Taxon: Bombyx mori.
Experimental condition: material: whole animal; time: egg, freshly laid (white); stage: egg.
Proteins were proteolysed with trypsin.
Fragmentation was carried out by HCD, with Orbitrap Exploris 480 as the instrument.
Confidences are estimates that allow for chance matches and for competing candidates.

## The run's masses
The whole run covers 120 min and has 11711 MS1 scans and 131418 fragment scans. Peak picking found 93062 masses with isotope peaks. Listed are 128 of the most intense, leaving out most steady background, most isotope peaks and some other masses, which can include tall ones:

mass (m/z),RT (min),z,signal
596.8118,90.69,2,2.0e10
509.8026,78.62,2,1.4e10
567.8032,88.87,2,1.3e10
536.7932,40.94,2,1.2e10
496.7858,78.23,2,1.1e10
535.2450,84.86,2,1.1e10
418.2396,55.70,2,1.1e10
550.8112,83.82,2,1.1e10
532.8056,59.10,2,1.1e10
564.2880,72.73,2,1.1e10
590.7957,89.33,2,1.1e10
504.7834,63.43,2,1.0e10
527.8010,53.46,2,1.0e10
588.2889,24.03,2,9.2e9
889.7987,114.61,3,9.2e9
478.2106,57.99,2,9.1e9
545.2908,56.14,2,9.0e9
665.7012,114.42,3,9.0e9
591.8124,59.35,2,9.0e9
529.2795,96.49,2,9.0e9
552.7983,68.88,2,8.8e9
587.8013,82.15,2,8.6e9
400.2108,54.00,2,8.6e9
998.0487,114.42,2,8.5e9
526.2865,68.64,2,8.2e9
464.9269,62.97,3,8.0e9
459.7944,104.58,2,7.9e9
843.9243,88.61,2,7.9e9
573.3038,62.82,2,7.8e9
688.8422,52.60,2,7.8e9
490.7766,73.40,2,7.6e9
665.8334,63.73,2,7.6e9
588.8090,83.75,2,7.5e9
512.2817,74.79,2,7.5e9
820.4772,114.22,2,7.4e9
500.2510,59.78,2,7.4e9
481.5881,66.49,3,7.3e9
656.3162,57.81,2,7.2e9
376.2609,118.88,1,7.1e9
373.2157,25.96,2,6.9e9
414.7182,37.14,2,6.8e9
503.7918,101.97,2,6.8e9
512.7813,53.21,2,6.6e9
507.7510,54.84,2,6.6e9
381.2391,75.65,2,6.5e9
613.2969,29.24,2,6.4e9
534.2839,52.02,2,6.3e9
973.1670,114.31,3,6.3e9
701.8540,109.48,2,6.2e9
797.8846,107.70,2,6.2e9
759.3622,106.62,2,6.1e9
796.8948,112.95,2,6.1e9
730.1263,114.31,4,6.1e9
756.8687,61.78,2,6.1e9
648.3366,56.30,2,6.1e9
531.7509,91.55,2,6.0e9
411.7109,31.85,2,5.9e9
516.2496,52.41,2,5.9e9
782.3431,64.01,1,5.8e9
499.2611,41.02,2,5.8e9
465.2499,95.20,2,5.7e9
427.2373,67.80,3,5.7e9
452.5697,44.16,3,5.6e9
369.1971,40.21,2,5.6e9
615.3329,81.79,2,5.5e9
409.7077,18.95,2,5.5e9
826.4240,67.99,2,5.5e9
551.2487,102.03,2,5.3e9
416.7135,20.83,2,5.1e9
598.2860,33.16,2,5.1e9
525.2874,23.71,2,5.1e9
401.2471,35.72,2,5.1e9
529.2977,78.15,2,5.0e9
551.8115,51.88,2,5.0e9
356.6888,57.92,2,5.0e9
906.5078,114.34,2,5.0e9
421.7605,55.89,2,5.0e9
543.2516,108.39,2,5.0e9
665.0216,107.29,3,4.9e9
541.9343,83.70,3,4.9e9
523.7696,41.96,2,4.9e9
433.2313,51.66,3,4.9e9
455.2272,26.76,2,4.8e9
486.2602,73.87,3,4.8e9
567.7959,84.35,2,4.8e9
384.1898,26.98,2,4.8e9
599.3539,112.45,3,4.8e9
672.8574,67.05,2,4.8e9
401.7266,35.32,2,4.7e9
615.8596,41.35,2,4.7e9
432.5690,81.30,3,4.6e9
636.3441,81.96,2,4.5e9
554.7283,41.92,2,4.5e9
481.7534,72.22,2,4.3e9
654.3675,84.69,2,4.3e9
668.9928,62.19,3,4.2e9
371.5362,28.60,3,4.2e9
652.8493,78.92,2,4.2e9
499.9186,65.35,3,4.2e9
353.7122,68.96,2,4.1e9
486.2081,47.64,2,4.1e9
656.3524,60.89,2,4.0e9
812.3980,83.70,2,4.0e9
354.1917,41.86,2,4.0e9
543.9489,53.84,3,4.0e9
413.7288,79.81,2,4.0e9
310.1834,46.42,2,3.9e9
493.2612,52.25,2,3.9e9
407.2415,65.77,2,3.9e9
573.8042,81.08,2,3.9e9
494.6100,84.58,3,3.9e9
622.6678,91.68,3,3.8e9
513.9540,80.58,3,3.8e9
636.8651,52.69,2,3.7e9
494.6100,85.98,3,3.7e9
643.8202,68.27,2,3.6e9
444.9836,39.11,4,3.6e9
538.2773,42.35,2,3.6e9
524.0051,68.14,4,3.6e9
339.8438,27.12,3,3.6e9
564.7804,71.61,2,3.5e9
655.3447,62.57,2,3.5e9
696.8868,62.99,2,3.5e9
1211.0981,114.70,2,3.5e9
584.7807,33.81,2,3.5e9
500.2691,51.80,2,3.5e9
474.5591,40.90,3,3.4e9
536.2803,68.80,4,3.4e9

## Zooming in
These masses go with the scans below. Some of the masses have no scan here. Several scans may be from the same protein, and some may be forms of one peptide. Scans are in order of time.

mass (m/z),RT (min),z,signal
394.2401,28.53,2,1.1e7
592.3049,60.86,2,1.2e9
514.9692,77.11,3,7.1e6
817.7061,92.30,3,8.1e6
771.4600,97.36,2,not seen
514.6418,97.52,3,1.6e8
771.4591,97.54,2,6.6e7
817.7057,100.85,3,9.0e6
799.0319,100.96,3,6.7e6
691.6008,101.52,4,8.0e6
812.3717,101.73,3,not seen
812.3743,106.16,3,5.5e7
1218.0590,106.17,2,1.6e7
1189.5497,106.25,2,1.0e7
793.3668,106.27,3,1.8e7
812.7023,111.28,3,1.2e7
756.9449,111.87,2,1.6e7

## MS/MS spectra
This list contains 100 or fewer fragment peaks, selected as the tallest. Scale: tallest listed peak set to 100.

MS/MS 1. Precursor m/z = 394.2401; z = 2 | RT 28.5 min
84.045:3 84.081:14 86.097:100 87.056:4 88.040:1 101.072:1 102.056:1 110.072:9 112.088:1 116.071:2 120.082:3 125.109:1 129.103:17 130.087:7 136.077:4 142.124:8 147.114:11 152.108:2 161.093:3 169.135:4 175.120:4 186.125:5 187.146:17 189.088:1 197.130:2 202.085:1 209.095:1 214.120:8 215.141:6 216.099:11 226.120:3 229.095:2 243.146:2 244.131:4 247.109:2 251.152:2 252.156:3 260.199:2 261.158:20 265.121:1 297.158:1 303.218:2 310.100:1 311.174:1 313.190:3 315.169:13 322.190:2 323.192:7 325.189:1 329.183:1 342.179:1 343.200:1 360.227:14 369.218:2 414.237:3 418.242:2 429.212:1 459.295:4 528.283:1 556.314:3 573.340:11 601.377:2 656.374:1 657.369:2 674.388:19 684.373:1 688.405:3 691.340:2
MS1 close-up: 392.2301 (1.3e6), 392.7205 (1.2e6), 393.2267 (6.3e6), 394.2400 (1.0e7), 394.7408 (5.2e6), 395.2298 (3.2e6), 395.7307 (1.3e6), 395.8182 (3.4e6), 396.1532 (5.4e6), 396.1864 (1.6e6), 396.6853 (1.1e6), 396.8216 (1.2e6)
Putative IDs:
1) ITNVVNK [99%]
Protein: Low molecular mass lipoprotein 3 (LP3, Q00802) (or a close relative)
Fragment matches:
mz,ion
84.081,Imm-K-NH3
86.097,Imm-L/I
87.056,Imm-N
129.103,y1-H2O
130.087,y1-NH3
147.114,y1
186.125,int NV-CO
187.146,a2
197.130,b2-H2O
214.120,int NV
215.141,b2
216.099,int TN
243.146,y2-H2O
244.131,y2-NH3
261.158,y2
297.158,int TNV-H2O
311.174,b3-H2O
313.190,int NVV
315.169,int TNV
329.183,b3
343.200,y3-NH3
360.227,y3
414.237,int TNVV
459.295,y4
556.314,y5-NH3
573.340,y5
656.374,y6-H2O
674.388,y6

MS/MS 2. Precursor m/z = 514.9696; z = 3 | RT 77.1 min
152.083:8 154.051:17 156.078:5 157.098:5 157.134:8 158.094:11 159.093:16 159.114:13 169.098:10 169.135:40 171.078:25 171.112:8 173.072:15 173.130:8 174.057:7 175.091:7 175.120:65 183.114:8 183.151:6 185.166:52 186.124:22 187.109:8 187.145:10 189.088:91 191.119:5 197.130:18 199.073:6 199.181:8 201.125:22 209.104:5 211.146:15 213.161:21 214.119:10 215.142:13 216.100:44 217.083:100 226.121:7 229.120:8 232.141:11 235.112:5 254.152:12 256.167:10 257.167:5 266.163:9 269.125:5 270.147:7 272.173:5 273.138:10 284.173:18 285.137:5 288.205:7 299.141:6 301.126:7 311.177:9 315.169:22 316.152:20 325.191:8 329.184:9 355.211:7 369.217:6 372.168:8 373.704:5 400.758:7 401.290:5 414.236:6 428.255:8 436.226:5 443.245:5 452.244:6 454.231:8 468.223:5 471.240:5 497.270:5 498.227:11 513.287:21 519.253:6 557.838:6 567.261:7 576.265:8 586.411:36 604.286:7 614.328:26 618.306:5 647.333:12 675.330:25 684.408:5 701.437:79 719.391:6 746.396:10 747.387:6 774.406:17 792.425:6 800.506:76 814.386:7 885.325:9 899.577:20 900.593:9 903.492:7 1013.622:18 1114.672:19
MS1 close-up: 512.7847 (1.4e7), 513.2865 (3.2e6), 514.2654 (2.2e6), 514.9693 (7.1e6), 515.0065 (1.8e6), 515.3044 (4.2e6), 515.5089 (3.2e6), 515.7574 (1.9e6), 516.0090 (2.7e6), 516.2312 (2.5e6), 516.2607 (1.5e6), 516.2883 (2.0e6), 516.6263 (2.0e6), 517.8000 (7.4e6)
Putative IDs:
1) SEVITNVVNK[+58.0055]LIR [75%]
2) another sequence or form [25%]
Protein: Low molecular mass lipoprotein 3 (LP3, Q00802) (or a close relative), if the peptide is right
Fragment matches:
mz,ion
158.094,y1-NH3
175.120,y1
189.088,a2
199.073,b2-H2O
217.083,b2
288.205,y2
315.169,int TNV
316.152,b3
329.184,int ITN
400.758,y6++
401.290,y3
414.236,int NK[+58.0055]L
428.255,int VITN
557.838,y9++
684.408,y5-NH3
701.437,y5
800.506,y6
899.577,y7
1013.622,y8
1114.672,y9

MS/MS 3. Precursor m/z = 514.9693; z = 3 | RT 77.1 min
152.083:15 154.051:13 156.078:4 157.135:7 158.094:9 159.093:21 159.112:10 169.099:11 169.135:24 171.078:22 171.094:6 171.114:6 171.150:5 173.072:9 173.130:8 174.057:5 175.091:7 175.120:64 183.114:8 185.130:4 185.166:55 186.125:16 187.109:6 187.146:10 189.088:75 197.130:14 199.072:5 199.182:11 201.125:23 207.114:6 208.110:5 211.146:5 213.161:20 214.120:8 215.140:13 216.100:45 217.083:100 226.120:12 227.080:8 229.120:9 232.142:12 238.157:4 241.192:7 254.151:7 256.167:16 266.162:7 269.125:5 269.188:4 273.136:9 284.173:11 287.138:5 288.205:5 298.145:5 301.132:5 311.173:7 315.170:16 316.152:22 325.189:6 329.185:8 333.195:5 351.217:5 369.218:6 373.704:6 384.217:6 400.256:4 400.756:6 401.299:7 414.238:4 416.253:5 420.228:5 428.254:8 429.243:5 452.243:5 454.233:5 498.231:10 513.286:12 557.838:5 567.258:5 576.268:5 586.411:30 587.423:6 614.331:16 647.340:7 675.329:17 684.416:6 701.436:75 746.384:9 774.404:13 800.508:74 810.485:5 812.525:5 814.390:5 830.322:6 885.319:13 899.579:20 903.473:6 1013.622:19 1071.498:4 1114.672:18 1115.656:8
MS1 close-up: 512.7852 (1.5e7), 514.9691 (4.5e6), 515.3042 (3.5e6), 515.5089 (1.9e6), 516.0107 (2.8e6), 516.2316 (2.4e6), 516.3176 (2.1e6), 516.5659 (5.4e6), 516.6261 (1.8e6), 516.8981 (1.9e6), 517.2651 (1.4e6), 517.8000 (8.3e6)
Putative IDs:
1) SEVITNVVNK[+58.0055]LIR [70%]
2) another sequence or form [30%]
Protein: Low molecular mass lipoprotein 3 (LP3, Q00802) (or a close relative), if the peptide is right
Fragment matches:
mz,ion
158.094,y1-NH3
175.120,y1
189.088,a2
199.072,b2-H2O
217.083,b2
288.205,y2
298.145,b3-H2O
311.173,int ITN-H2O
315.170,int TNV
316.152,b3
329.185,int ITN
351.217,y5++
400.756,y6++
414.238,int NK[+58.0055]L
428.254,int VITN
429.243,b4
557.838,y9++
684.416,y5-NH3
701.436,y5
800.508,y6
899.579,y7
1013.622,y8
1114.672,y9

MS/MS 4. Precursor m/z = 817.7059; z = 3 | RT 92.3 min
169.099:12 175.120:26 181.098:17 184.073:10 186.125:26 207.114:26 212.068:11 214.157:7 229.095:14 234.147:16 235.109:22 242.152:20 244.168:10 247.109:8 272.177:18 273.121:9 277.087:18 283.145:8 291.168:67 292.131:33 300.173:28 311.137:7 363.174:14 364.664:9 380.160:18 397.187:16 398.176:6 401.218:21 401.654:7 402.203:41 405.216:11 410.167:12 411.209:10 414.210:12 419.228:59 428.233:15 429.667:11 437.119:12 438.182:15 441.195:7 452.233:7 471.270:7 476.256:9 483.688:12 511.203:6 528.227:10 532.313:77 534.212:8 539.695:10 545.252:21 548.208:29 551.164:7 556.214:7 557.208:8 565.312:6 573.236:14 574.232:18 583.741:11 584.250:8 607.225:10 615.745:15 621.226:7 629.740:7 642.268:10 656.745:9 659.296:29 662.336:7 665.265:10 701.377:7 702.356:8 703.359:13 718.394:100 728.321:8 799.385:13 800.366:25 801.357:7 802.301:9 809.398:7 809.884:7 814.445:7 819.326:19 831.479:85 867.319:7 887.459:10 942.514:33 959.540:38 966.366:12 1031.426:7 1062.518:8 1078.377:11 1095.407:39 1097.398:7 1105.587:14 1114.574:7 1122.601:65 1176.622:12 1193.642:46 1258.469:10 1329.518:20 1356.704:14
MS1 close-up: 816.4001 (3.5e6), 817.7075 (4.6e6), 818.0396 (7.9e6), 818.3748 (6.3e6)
Putative IDs:
1) NNK[+57.0215]MNC[+57.0215]M[+15.9949]EYAYQLWLQGSK [90%]
Protein: Low molecular mass lipoprotein 3 (LP3, Q00802) (or a close relative)
Fragment matches:
mz,ion
207.114,int YA-CO
212.068,b2-NH3
214.157,int QL-CO
229.095,b2
234.147,y2
235.109,int YA
242.152,int QL
272.177,int LW-CO
273.121,int QGS
277.087,int M[+15.9949]E
291.168,y3
292.131,int YQ
300.173,int LW
397.187,b3-NH3
398.176,int YAY
401.218,y4-H2O
401.654,b6-NH3++
402.203,y4-NH3
405.216,int YQL
410.167,b6++
414.210,b3
419.228,y4
428.233,int QLW
437.119,int C[+57.0215]M[+15.9949]E
471.270,y8-H2O++
476.256,int AYQL
483.688,b7++
528.227,b4-NH3
532.313,y5
539.695,b8-NH3++
545.252,b4
548.208,b8++
551.164,int NC[+57.0215]M[+15.9949]E
621.226,b9-NH3++
629.740,b9++
642.268,b5-NH3
656.745,b10-NH3++
659.296,b5
665.265,b10++
718.394,y6
802.301,b6-NH3
814.445,y7-NH3
819.326,b6
831.479,y7
942.514,y8-NH3
959.540,y8
966.366,b7
1078.377,b8-NH3
1095.407,b8
1105.587,y9-NH3
1122.601,y9
1176.622,y10-NH3
1193.642,y10
1258.469,b9
1329.518,b10
1356.704,y11

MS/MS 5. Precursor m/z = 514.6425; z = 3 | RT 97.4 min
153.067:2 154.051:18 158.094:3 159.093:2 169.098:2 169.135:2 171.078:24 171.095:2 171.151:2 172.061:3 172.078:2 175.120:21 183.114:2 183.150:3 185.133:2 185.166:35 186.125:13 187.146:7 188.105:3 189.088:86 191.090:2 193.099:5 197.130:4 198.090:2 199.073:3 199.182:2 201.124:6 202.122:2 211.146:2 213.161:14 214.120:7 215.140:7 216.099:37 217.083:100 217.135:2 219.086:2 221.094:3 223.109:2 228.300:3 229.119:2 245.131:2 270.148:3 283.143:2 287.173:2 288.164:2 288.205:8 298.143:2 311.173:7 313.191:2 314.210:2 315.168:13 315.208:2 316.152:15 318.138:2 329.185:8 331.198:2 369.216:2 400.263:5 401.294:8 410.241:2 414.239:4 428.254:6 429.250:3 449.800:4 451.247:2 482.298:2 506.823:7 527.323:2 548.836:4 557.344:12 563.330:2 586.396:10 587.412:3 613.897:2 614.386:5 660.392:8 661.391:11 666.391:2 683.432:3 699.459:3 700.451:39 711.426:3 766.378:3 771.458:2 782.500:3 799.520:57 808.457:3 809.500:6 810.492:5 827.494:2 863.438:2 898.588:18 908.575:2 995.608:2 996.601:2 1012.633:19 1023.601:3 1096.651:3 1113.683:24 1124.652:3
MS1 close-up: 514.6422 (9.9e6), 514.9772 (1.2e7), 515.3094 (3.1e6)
Putative IDs:
1) SEVITNVVNK[+57.0215]LIR [75%]
2) another sequence or form [25%]
Protein: Low molecular mass lipoprotein 3 (LP3, Q00802) (or a close relative), if the peptide is right
Fragment matches:
mz,ion
158.094,y1-NH3
175.120,y1
185.166,int VI-CO
186.125,int NV-CO
187.146,int IT-CO
188.105,int TN-CO
189.088,a2
197.130,int IT-H2O
198.090,int TN-H2O
199.073,b2-H2O
201.124,int EV-CO
213.161,int VI
214.120,int NV
215.140,int IT
216.099,int TN
217.083,b2
229.119,int EV
288.205,y2
298.143,b3-H2O
311.173,int ITN-H2O
313.191,int NVV
314.210,int VIT
315.168,int TNV
316.152,b3
329.185,int ITN
400.263,y6++
401.294,y3
414.239,int TNVV
428.254,int VITN
449.800,y7++
506.823,y8++
548.836,y9-NH3++
557.344,y9++
700.451,y5
771.458,prec++
782.500,y6-NH3
799.520,y6
898.588,y7
995.608,y8-NH3
1012.633,y8
1096.651,y9-NH3
1113.683,y9

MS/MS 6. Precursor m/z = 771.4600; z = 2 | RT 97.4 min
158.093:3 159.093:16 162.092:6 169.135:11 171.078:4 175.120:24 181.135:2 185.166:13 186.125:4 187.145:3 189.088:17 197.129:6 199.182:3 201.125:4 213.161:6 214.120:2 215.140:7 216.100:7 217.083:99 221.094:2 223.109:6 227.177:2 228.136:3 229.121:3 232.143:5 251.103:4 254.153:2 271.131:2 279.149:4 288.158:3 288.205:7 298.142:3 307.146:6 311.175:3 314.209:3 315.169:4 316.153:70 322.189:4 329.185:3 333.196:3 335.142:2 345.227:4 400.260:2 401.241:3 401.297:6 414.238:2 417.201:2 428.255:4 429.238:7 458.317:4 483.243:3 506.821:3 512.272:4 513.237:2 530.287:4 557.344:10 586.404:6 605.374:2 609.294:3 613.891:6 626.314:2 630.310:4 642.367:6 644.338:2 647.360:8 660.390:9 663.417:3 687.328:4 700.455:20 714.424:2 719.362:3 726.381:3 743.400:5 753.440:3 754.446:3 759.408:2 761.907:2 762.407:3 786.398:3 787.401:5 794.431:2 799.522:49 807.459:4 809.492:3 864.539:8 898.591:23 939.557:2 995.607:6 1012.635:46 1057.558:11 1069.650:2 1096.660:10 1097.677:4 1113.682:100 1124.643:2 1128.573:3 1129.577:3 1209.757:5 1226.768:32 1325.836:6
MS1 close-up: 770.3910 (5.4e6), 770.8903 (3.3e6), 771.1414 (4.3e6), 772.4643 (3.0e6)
Putative IDs:
1) SEVITNVVNK[+57.0215]LIR [70%]
2) another sequence or form [30%]
Protein: Low molecular mass lipoprotein 3 (LP3, Q00802) (or a close relative), if the peptide is right
Fragment matches:
mz,ion
158.093,y1-NH3
175.120,y1
185.166,int VI-CO
186.125,int NV-CO
187.145,int IT-CO
189.088,a2
197.129,int IT-H2O
199.182,int LI-CO
201.125,int EV-CO
213.161,int VI
214.120,int NV
215.140,int IT
216.100,int TN
217.083,b2
227.177,int LI
229.121,int EV
288.158,a3
288.205,y2
298.142,b3-H2O
311.175,int ITN-H2O
314.209,int VIT
315.169,int TNV
316.153,b3
329.185,int ITN
400.260,y6++
401.241,a4
414.238,int TNVV
428.255,int VITN
429.238,b4
506.821,y8++
512.272,b5-H2O
530.287,b5
557.344,y9++
586.404,y4
605.374,y10-NH3++
613.891,y10++
626.314,b6-H2O
663.417,y11++
700.455,y5
743.400,b7
799.522,y6
898.591,y7
995.607,y8-NH3
1012.635,y8
1096.660,y9-NH3
1113.682,y9
1226.768,y10
1325.836,y11

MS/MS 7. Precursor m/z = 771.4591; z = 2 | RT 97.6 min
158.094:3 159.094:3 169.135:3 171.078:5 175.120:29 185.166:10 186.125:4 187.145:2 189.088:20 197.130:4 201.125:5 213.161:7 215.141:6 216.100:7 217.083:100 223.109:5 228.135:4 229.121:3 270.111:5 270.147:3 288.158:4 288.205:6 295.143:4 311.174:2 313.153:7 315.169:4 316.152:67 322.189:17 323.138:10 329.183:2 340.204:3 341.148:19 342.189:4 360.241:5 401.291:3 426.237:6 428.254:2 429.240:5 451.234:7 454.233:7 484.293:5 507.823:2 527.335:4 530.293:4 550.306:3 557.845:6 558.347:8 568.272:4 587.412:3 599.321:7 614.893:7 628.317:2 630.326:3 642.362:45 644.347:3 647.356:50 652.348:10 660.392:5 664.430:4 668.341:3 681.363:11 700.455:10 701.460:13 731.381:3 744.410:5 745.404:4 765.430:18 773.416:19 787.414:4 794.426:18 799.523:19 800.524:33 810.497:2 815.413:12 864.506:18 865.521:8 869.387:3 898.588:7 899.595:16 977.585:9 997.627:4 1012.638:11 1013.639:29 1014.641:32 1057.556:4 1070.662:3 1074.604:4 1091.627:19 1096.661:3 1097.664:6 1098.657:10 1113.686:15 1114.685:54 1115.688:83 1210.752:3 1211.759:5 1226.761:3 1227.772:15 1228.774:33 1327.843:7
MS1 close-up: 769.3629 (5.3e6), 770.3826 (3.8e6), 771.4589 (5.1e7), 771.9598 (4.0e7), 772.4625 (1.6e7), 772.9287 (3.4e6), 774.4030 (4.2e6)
Putative IDs:
1) SEVITNVVNK[+57.0215]LIR [75%]
2) another sequence or form [25%]
Protein: Low molecular mass lipoprotein 3 (LP3, Q00802) (or a close relative), if the peptide is right
Fragment matches:
mz,ion
158.094,y1-NH3
175.120,y1
189.088,a2
217.083,b2
288.158,a3
288.205,y2
311.174,int ITN-H2O
315.169,int TNV
316.152,b3
329.183,int ITN
401.291,y3
428.254,int VITN
429.240,b4
530.293,b5
700.455,y5
799.523,y6
898.588,y7
1012.638,y8
1096.661,y9-NH3
1113.686,y9
1226.761,y10

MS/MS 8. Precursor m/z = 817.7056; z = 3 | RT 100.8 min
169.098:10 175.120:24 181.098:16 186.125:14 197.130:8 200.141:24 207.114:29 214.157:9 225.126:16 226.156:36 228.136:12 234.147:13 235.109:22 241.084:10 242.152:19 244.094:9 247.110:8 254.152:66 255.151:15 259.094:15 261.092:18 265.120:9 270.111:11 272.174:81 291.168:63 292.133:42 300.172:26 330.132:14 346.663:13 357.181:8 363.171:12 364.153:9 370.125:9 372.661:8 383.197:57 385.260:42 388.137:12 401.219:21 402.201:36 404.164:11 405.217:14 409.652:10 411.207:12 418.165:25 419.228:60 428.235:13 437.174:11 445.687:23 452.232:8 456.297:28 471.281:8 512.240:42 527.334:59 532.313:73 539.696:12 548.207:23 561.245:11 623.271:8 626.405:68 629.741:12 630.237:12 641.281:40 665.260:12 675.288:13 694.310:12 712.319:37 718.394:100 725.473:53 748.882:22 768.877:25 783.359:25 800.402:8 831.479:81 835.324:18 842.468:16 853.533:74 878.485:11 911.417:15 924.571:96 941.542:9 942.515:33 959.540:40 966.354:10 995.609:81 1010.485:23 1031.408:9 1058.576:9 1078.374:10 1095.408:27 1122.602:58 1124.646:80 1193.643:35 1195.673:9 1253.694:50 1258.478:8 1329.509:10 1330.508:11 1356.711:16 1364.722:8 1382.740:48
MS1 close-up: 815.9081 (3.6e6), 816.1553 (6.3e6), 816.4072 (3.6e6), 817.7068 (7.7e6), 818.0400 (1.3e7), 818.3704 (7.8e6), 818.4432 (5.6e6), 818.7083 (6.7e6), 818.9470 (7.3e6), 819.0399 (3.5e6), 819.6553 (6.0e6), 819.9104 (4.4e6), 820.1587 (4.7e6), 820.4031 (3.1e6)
Same precursor as scan 4, but 9 min later. A modification may sit on another residue here, which would move the fragments between the two sites. The peaks in common include that scan's y4, y5, y6, y7, y8, y9, y10 and y11.
Putative IDs:
1) NNK[+57.0215]M[+15.9949]NC[+57.0215]MEYAYQLWLQGSK [70%]
2) another sequence or form [30%]
Protein: Low molecular mass lipoprotein 3 (LP3, Q00802) (or a close relative), if the peptide is right
Fragment matches:
mz,ion
234.147,y2
291.168,y3
363.171,int AYQ
364.153,int EYA
401.219,y4-H2O
402.201,y4-NH3
405.217,int YQL
409.652,b6-NH3++
418.165,b6++
419.228,y4
428.235,int QLW
532.313,y5
539.696,b8-NH3++
548.207,b8++
561.245,b4
629.741,b9++
630.237,b9++ isotope
665.260,b10++
675.288,b5
718.394,y6
831.479,y7
835.324,b6
942.515,y8-NH3
959.540,y8
966.354,b7
1031.408,b8-CH4SO
1078.374,b8-NH3
1095.408,b8
1122.602,y9
1193.643,y10
1258.478,b9
1329.509,b10
1330.508,b10 isotope
1356.711,y11

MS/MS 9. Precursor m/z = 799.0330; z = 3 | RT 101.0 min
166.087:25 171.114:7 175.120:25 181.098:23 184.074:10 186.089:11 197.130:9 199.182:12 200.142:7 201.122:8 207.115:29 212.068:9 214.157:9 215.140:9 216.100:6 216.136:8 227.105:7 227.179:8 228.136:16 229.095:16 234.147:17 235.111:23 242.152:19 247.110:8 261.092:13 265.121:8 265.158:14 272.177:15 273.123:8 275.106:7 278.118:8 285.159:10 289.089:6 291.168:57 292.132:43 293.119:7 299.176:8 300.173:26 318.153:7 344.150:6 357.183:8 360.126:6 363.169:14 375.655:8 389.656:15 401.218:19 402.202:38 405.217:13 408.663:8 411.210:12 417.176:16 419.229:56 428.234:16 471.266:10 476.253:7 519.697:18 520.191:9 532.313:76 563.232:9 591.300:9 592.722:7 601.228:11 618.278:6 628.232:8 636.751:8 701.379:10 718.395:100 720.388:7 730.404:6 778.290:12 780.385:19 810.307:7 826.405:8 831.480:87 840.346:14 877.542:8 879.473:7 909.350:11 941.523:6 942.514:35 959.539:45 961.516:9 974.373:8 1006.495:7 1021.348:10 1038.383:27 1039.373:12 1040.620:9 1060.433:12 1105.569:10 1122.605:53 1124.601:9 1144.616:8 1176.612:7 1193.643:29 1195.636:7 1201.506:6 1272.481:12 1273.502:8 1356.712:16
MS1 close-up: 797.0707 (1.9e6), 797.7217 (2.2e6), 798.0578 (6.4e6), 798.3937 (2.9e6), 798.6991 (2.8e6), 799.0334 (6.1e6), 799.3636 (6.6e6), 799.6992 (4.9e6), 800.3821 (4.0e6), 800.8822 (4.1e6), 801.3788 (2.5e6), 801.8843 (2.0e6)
Putative IDs:
1) NNKM[+15.9949]NC[+57.0215]MEYAYQLWLQGSK picked at isotope +1 [99%]
Protein: Low molecular mass lipoprotein 3 (LP3, Q00802) (or a close relative)
Fragment matches:
mz,ion
186.089,int QG
207.115,int YA-CO
212.068,b2-NH3
214.157,int QL-CO
216.136,y2-H2O
229.095,b2
234.147,y2
235.111,int YA
242.152,int QL
261.092,int ME
272.177,int LW-CO
273.123,int QGS
291.168,y3
292.132,int YQ
299.176,int LQG
300.173,int LW
363.169,int AYQ
389.656,b6++
401.218,y4-H2O
402.202,y4-NH3
405.217,int YQL
419.229,y4
428.234,int QLW
471.266,y8-H2O++
476.253,int AYQL
519.697,b8++
532.313,y5
591.300,int YQLW
592.722,b9-NH3++
601.228,b9++
618.278,b5
628.232,b10-NH3++
636.751,b10++
718.395,y6
831.480,y7
909.350,b7
941.523,y8-H2O
942.514,y8-NH3
959.539,y8
1038.383,b8
1105.569,y9-NH3
1122.605,y9
1176.612,y10-NH3
1193.643,y10
1272.481,b10
1356.712,y11

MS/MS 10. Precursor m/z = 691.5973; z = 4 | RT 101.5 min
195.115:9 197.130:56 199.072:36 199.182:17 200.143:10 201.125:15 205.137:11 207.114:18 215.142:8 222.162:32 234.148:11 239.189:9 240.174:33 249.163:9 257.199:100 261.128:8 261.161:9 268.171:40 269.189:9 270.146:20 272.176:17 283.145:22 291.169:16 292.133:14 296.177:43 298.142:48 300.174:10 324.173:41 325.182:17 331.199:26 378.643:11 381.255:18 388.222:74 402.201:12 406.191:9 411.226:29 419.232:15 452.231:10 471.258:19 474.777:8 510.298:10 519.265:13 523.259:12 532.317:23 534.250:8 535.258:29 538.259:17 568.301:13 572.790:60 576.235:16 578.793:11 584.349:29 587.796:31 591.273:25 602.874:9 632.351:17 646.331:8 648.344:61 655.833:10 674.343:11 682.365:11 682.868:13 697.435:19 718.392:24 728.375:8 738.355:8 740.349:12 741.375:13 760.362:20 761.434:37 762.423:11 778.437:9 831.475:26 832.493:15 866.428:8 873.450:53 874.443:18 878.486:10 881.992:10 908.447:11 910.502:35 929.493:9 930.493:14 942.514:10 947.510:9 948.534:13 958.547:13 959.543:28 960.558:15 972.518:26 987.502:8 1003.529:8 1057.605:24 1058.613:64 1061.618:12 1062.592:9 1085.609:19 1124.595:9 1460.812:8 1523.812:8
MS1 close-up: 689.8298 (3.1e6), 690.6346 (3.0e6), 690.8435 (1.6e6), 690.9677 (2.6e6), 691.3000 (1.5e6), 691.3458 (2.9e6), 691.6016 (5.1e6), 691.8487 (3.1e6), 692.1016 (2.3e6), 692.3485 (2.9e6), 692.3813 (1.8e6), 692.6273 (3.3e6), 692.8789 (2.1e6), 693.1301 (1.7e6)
Putative IDs:
1) LIRNNKMNC[+57.0215]MEYAYQLWLQGSK picked at isotope +3 [90%]
Protein: Low molecular mass lipoprotein 3 (LP3, Q00802) (or a close relative)
Fragment matches:
mz,ion
199.182,a2
234.148,y2
249.163,b4++
291.169,y3
402.201,y4-NH3
419.232,y4
471.258,y8-H2O++
532.317,y5
572.790,b9++
718.392,y6
831.475,y7
942.514,y8-NH3
959.543,y8

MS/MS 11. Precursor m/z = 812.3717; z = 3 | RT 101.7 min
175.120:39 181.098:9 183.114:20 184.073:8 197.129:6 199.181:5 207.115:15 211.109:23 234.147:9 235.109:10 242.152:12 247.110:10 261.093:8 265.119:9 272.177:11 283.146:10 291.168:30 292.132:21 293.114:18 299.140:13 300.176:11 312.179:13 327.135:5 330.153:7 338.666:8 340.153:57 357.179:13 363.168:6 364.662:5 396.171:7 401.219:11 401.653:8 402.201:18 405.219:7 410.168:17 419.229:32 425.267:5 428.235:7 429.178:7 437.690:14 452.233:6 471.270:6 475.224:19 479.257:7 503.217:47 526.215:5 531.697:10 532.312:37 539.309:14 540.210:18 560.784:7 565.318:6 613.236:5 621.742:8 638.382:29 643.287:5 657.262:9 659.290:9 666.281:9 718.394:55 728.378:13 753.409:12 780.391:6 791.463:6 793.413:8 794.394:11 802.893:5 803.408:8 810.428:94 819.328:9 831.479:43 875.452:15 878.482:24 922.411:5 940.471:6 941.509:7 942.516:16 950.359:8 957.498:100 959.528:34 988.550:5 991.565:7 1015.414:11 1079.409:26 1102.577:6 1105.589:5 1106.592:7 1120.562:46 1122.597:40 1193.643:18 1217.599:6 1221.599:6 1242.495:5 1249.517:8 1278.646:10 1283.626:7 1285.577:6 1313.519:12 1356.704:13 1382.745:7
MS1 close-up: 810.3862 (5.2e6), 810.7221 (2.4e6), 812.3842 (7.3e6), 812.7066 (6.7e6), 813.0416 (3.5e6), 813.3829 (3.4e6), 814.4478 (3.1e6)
Against scan 4, this peptide measures about 16.00 Da lighter. Recurring here: scan 4's y4, y5, y6, y7, y8, y9, y10 and y11. Shifted by that mass, divided by the ion's charge: that scan's b7 to 950.359, b8 to 1079.409, b8++ to 540.210, b9++ to 621.742, b10 to 1313.519.
Putative IDs:
1) NNK[+57.0215]MNC[+57.0215]MEYAYQLWLQGSK [55%]
2) NNKM[+57.0215]NC[+57.0215]MEYAYQLWLQGSK [15%]
3) another sequence or form [30%]
Positional isomers that this scan does not fully resolve.
Protein: Low molecular mass lipoprotein 3 (LP3, Q00802) (or a close relative), if the peptide is right
Fragment matches (first sequence):
mz,ion
234.147,y2
291.168,y3
330.153,b5++
363.168,int AYQ
401.219,y4-H2O
401.653,b6-NH3++
402.201,y4-NH3
405.219,int YQL
410.168,b6++
419.229,y4
428.235,int QLW
471.270,y8-H2O++
531.697,b8-NH3++
532.312,y5
540.210,b8++
613.236,b9-NH3++
621.742,b9++
657.262,b10++
659.290,b5
718.394,y6
819.328,b6
831.479,y7
942.516,y8-NH3
950.359,b7
959.528,y8
1079.409,b8
1105.589,y9-NH3
1122.597,y9
1193.643,y10
1242.495,b9
1313.519,b10
1356.704,y11

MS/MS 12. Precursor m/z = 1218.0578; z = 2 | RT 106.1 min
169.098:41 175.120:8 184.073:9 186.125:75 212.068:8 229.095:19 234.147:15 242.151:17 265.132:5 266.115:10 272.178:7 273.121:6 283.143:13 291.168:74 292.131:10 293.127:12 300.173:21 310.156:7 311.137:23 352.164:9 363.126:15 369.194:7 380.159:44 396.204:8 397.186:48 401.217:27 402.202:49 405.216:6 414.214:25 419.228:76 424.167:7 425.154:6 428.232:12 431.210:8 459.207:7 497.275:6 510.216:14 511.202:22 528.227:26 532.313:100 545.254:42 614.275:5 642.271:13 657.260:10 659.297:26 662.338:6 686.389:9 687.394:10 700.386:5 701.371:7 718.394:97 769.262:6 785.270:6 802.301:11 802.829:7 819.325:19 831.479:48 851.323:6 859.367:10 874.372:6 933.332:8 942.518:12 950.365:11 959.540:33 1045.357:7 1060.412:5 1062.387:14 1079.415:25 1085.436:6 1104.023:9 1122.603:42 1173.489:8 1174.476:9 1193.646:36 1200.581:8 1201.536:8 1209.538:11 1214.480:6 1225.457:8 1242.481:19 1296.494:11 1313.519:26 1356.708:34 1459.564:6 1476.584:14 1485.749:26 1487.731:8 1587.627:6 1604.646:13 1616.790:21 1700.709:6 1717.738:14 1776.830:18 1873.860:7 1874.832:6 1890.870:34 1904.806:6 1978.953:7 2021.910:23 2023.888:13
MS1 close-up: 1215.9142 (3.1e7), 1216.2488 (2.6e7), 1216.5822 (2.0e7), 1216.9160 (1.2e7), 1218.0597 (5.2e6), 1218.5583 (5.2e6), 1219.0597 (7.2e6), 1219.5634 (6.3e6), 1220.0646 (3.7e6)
Relative to scan 4, the neutral mass is about 15.99 Da lighter. Recurring here: that scan's y4, y5, y6, y7, y8, y9, y10 and y11. Moved by the same mass, divided by the ion's charge: that scan's b7 to 950.365, b8 to 1079.415, b9 to 1242.481, b10 to 1313.519, b10++ to 657.260.
Putative IDs:
1) NNK[+57.0215]MNC[+57.0215]MEYAYQLWLQGSK [90%]
Protein: Low molecular mass lipoprotein 3 (LP3, Q00802) (or a close relative)
Fragment matches:
mz,ion
212.068,b2-NH3
229.095,b2
234.147,y2
242.151,int QL
272.178,int LW-CO
273.121,int QGS
291.168,y3
292.131,int YQ
300.173,int LW
396.204,b3-H2O
397.186,b3-NH3
401.217,y4-H2O
402.202,y4-NH3
405.216,int YQL
414.214,b3
419.228,y4
428.232,int QLW
431.210,int NK[+57.0215]M
528.227,b4-NH3
532.313,y5
545.254,b4
642.271,b5-NH3
657.260,b10++
659.297,b5
700.386,y6-H2O
701.371,y6-NH3
718.394,y6
802.301,b6-NH3
802.829,b12++
819.325,b6
831.479,y7
859.367,b13++
942.518,y8-NH3
950.365,b7
959.540,y8
1062.387,b8-NH3
1079.415,b8
1104.023,y17++
1122.603,y9
1193.646,y10
1209.538,prec-NH3++
1214.480,a9
1225.457,b9-NH3
1242.481,b9
1296.494,b10-NH3
1313.519,b10
1356.708,y11
1459.564,b11-NH3
1476.584,b11
1485.749,y12
1587.627,b12-NH3
1604.646,b12
1616.790,y13
1700.709,b13-NH3
1717.738,b13
1776.830,y14
1890.870,y15
2021.910,y16

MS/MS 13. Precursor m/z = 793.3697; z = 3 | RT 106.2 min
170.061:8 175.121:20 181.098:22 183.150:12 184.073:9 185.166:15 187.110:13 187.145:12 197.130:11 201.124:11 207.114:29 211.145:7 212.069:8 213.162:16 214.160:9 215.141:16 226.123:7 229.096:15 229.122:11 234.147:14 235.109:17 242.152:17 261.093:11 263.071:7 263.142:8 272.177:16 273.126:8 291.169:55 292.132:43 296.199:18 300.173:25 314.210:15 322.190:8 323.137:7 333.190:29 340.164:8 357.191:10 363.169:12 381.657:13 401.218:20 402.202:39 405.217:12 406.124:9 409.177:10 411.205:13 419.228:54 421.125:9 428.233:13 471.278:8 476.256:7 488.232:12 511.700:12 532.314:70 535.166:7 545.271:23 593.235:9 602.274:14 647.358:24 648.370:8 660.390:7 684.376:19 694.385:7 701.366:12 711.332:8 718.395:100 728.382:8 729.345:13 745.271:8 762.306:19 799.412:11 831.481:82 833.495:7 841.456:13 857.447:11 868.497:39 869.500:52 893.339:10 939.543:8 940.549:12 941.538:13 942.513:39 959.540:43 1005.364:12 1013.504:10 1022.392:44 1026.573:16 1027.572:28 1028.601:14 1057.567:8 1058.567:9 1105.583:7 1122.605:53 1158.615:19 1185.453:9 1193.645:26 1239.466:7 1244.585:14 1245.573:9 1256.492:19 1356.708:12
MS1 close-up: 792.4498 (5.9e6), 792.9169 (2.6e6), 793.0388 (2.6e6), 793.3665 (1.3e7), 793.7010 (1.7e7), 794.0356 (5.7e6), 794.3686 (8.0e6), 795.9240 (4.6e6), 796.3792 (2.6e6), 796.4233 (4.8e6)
Against scan 12, this peptide measures about 57.01 Da lighter. Shared peaks include scan 12's y4, y5, y6, y7, y8, y9, y10 and y11. Shifted by that mass: scan 12's b3 to 357.191, b4 to 488.232, b5 to 602.274, b6 to 762.306, b8 to 1022.392.
Putative IDs:
1) NNKMNC[+57.0215]MEYAYQLWLQGSK [99%]
Protein: Low molecular mass lipoprotein 3 (LP3, Q00802) (or a close relative)
Fragment matches:
mz,ion
207.114,int YA-CO
212.069,b2-NH3
229.096,b2
234.147,y2
235.109,int YA
242.152,int QL
261.093,int ME
272.177,int LW-CO
291.169,y3
292.132,int YQ
300.173,int LW
340.164,b3-NH3
357.191,b3
363.169,int AYQ
381.657,b6++
401.218,y4-H2O
402.202,y4-NH3
405.217,int YQL
406.124,int MNC[+57.0215]
419.228,y4
421.125,int C[+57.0215]ME
428.233,int QLW
476.256,int AYQL
488.232,b4
511.700,b8++
532.314,y5
535.166,int NC[+57.0215]ME
593.235,b9++
602.274,b5
701.366,y6-NH3
718.395,y6
762.306,b6
831.481,y7
941.538,y8-H2O
942.513,y8-NH3
959.540,y8
1005.364,b8-NH3
1022.392,b8
1105.583,y9-NH3
1122.605,y9
1185.453,b9
1193.645,y10
1239.466,b10-NH3
1256.492,b10
1356.708,y11

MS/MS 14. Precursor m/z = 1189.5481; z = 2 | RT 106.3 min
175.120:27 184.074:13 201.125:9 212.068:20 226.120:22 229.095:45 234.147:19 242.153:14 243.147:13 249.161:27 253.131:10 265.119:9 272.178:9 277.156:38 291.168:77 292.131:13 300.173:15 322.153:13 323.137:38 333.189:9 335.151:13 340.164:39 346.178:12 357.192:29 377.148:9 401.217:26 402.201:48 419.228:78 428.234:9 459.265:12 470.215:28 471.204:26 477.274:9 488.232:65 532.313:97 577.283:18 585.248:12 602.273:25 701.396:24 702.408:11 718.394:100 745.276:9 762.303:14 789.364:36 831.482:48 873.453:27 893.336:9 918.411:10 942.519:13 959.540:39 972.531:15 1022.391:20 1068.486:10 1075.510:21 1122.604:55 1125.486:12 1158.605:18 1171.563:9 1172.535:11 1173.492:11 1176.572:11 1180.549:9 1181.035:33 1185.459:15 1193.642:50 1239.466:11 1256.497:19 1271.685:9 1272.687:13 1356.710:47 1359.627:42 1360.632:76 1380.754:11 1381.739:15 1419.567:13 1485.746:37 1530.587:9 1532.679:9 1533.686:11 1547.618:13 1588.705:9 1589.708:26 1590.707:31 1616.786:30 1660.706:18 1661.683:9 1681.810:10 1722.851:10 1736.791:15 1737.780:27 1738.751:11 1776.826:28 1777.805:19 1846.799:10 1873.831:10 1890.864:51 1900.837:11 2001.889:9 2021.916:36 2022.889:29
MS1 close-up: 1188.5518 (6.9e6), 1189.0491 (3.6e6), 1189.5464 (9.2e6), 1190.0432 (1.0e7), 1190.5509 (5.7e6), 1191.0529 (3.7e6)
Same neutral mass as scan 13, at another charge and at about the same time. Recurring here: scan 13's y4, y5, y6, y7, y8, y9, y10 and y11.
Putative IDs:
1) NNKMNC[+57.0215]MEYAYQLWLQGSK [99%]
Protein: Low molecular mass lipoprotein 3 (LP3, Q00802) (or a close relative)
Fragment matches:
mz,ion
212.068,b2-NH3
229.095,b2
234.147,y2
242.153,int QL
243.147,int NK
272.178,int LW-CO
291.168,y3
292.131,int YQ
300.173,int LW
340.164,b3-NH3
357.192,b3
401.217,y4-H2O
402.201,y4-NH3
419.228,y4
428.234,int QLW
470.215,b4-H2O
471.204,b4-NH3
488.232,b4
532.313,y5
585.248,b5-NH3
602.273,b5
718.394,y6
745.276,b6-NH3
762.303,b6
831.482,y7
942.519,y8-NH3
959.540,y8
1022.391,b8
1075.510,y17++
1122.604,y9
1180.549,prec-H2O++
1181.035,prec-NH3++
1185.459,b9
1193.642,y10
1239.466,b10-NH3
1256.497,b10
1356.710,y11
1419.567,b11
1485.746,y12
1530.587,b12-NH3
1547.618,b12
1616.786,y13
1660.706,b13
1776.826,y14
1846.799,b14
1873.831,y15-NH3
1890.864,y15
2021.916,y16

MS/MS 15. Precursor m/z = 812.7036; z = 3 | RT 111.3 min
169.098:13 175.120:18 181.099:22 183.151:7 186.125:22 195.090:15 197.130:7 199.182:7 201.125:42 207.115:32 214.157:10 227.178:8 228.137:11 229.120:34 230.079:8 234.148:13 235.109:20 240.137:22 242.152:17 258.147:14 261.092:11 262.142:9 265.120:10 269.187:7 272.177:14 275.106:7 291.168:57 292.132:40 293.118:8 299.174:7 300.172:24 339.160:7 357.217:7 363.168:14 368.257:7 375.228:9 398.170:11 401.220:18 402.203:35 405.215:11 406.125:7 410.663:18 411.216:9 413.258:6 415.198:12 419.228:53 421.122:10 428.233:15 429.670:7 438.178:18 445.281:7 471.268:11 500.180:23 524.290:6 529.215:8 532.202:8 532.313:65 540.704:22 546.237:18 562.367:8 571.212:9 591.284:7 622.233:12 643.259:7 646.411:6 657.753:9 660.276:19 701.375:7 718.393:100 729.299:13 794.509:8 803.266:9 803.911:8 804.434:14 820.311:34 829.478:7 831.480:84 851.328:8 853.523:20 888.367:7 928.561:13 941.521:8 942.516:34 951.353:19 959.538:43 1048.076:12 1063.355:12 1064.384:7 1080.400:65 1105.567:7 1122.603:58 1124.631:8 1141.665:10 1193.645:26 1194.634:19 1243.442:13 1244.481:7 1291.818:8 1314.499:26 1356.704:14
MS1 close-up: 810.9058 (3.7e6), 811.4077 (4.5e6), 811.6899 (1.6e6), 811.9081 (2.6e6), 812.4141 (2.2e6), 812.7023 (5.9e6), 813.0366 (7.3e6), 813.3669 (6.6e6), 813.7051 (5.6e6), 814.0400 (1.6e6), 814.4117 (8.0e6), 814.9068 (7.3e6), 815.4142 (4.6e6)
Against scan 12, this peptide measures about 0.99 Da heavier. Recurring here: scan 12's y4, y5, y6, y7, y8, y9, y10 and y11. Shifted by that mass: that scan's b3 to 415.198, b4 to 546.237, b5 to 660.276, b6 to 820.311, b7 to 951.353.
Putative IDs:
1) NNK[+58.0055]MNC[+57.0215]MEYAYQLWLQGSK [70%]
2) another sequence or form [30%]
Protein: Low molecular mass lipoprotein 3 (LP3, Q00802) (or a close relative), if the peptide is right
Fragment matches:
mz,ion
207.115,int YA-CO
214.157,int QL-CO
234.148,y2
235.109,int YA
242.152,int QL
258.147,y5-NH3++
261.092,int ME
272.177,int LW-CO
291.168,y3
292.132,int YQ
299.174,int LQG
300.172,int LW
363.168,int AYQ
398.170,b3-NH3
401.220,y4-H2O
402.203,y4-NH3
405.215,int YQL
406.125,int MNC[+57.0215]
410.663,b6++
413.258,int LWL
415.198,b3
419.228,y4
421.122,int C[+57.0215]ME
428.233,int QLW
471.268,y8-H2O++
529.215,b4-NH3
532.313,y5
540.704,b8++
546.237,b4
622.233,b9++
643.259,b5-NH3
657.753,b10++
660.276,b5
701.375,y6-NH3
718.393,y6
820.311,b6
831.480,y7
941.521,y8-H2O
942.516,y8-NH3
951.353,b7
959.538,y8
1080.400,b8
1105.567,y9-NH3
1122.603,y9
1193.645,y10
1314.499,b10
1356.704,y11

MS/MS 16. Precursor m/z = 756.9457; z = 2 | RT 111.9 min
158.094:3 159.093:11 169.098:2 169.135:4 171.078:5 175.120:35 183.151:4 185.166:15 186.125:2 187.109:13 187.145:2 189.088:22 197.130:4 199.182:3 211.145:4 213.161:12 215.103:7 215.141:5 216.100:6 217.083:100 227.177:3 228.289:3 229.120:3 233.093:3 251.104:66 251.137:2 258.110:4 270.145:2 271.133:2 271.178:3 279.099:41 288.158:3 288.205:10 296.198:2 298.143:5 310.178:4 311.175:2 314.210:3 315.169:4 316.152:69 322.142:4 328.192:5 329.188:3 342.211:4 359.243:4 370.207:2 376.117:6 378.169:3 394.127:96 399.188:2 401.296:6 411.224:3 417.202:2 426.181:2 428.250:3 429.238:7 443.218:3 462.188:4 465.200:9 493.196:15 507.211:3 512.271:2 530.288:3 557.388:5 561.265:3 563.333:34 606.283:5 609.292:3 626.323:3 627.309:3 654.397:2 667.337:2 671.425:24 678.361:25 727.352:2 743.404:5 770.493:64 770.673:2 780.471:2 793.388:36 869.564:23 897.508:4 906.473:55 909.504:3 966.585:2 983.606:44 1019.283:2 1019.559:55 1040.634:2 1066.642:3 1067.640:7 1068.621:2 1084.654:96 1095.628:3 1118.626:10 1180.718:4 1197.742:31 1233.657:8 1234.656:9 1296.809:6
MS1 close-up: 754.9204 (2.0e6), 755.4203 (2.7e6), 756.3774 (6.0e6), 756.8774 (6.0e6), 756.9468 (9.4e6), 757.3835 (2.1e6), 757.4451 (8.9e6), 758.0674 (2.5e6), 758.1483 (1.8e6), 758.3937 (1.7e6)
Putative IDs:
1) SEVITNVVNK[+27.9949]LIR [90%]
Protein: Low molecular mass lipoprotein 3 (LP3, Q00802) (or a close relative)
Fragment matches:
mz,ion
158.094,y1-NH3
175.120,y1
185.166,int VI-CO
187.145,int IT-CO
189.088,a2
197.130,int IT-H2O
199.182,int LI-CO
213.161,int VI
215.141,int IT
216.100,int TN
217.083,b2
227.177,int LI
229.120,int EV
271.178,y2-NH3
288.158,a3
288.205,y2
296.198,int VIT-H2O
298.143,b3-H2O
314.210,int VIT
315.169,int TNV
316.152,b3
411.224,b4-H2O
429.238,b4
512.271,b5-H2O
530.288,b5
626.323,b6-H2O
627.309,b6-NH3
654.397,y5-NH3
671.425,y5
743.404,b7
770.493,y6
869.564,y7
966.585,y8-NH3
983.606,y8
1066.642,y9-H2O
1084.654,y9
1180.718,y10-NH3
1197.742,y10
1296.809,y11

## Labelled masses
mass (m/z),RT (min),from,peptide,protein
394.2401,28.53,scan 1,ITNVVNK,LP3 (or a close relative)
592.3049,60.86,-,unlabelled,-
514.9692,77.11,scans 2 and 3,SEVITNVVNK[+58.0055]LIR (uncertain),"LP3 (or a close relative), if the peptide is right"
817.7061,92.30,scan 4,NNK[+57.0215]MNC[+57.0215]M[+15.9949]EYAYQLWLQGSK,LP3 (or a close relative)
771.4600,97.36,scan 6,SEVITNVVNK[+57.0215]LIR (uncertain),"LP3 (or a close relative), if the peptide is right"
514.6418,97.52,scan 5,SEVITNVVNK[+57.0215]LIR (uncertain),"LP3 (or a close relative), if the peptide is right"
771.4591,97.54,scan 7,SEVITNVVNK[+57.0215]LIR (uncertain),"LP3 (or a close relative), if the peptide is right"
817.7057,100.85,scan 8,NNK[+57.0215]M[+15.9949]NC[+57.0215]MEYAYQLWLQGSK (uncertain),"LP3 (or a close relative), if the peptide is right"
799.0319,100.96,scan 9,NNKM[+15.9949]NC[+57.0215]MEYAYQLWLQGSK picked at isotope +1,LP3 (or a close relative)
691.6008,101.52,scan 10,LIRNNKMNC[+57.0215]MEYAYQLWLQGSK picked at isotope +3,LP3 (or a close relative)
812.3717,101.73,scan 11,NNK[+57.0215]MNC[+57.0215]MEYAYQLWLQGSK (uncertain),"LP3 (or a close relative), if the peptide is right"
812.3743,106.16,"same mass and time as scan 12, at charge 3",NNK[+57.0215]MNC[+57.0215]MEYAYQLWLQGSK,LP3 (or a close relative)
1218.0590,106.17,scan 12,NNK[+57.0215]MNC[+57.0215]MEYAYQLWLQGSK,LP3 (or a close relative)
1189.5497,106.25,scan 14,NNKMNC[+57.0215]MEYAYQLWLQGSK,LP3 (or a close relative)
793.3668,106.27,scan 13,NNKMNC[+57.0215]MEYAYQLWLQGSK,LP3 (or a close relative)
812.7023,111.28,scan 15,NNK[+58.0055]MNC[+57.0215]MEYAYQLWLQGSK (uncertain),"LP3 (or a close relative), if the peptide is right"
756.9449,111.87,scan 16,SEVITNVVNK[+27.9949]LIR,LP3 (or a close relative)

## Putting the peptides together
- Scans 1, 4, 9, 10, 12, 13, 14 and 16: 4 peptides of Low molecular mass lipoprotein 3 (LP3, Q00802). These scans cover residues 56-87 of its 256 residues. Each could also come from a close relative. Scans 2, 3, 5, 6, 7, 8, 11 and 15 may belong here too.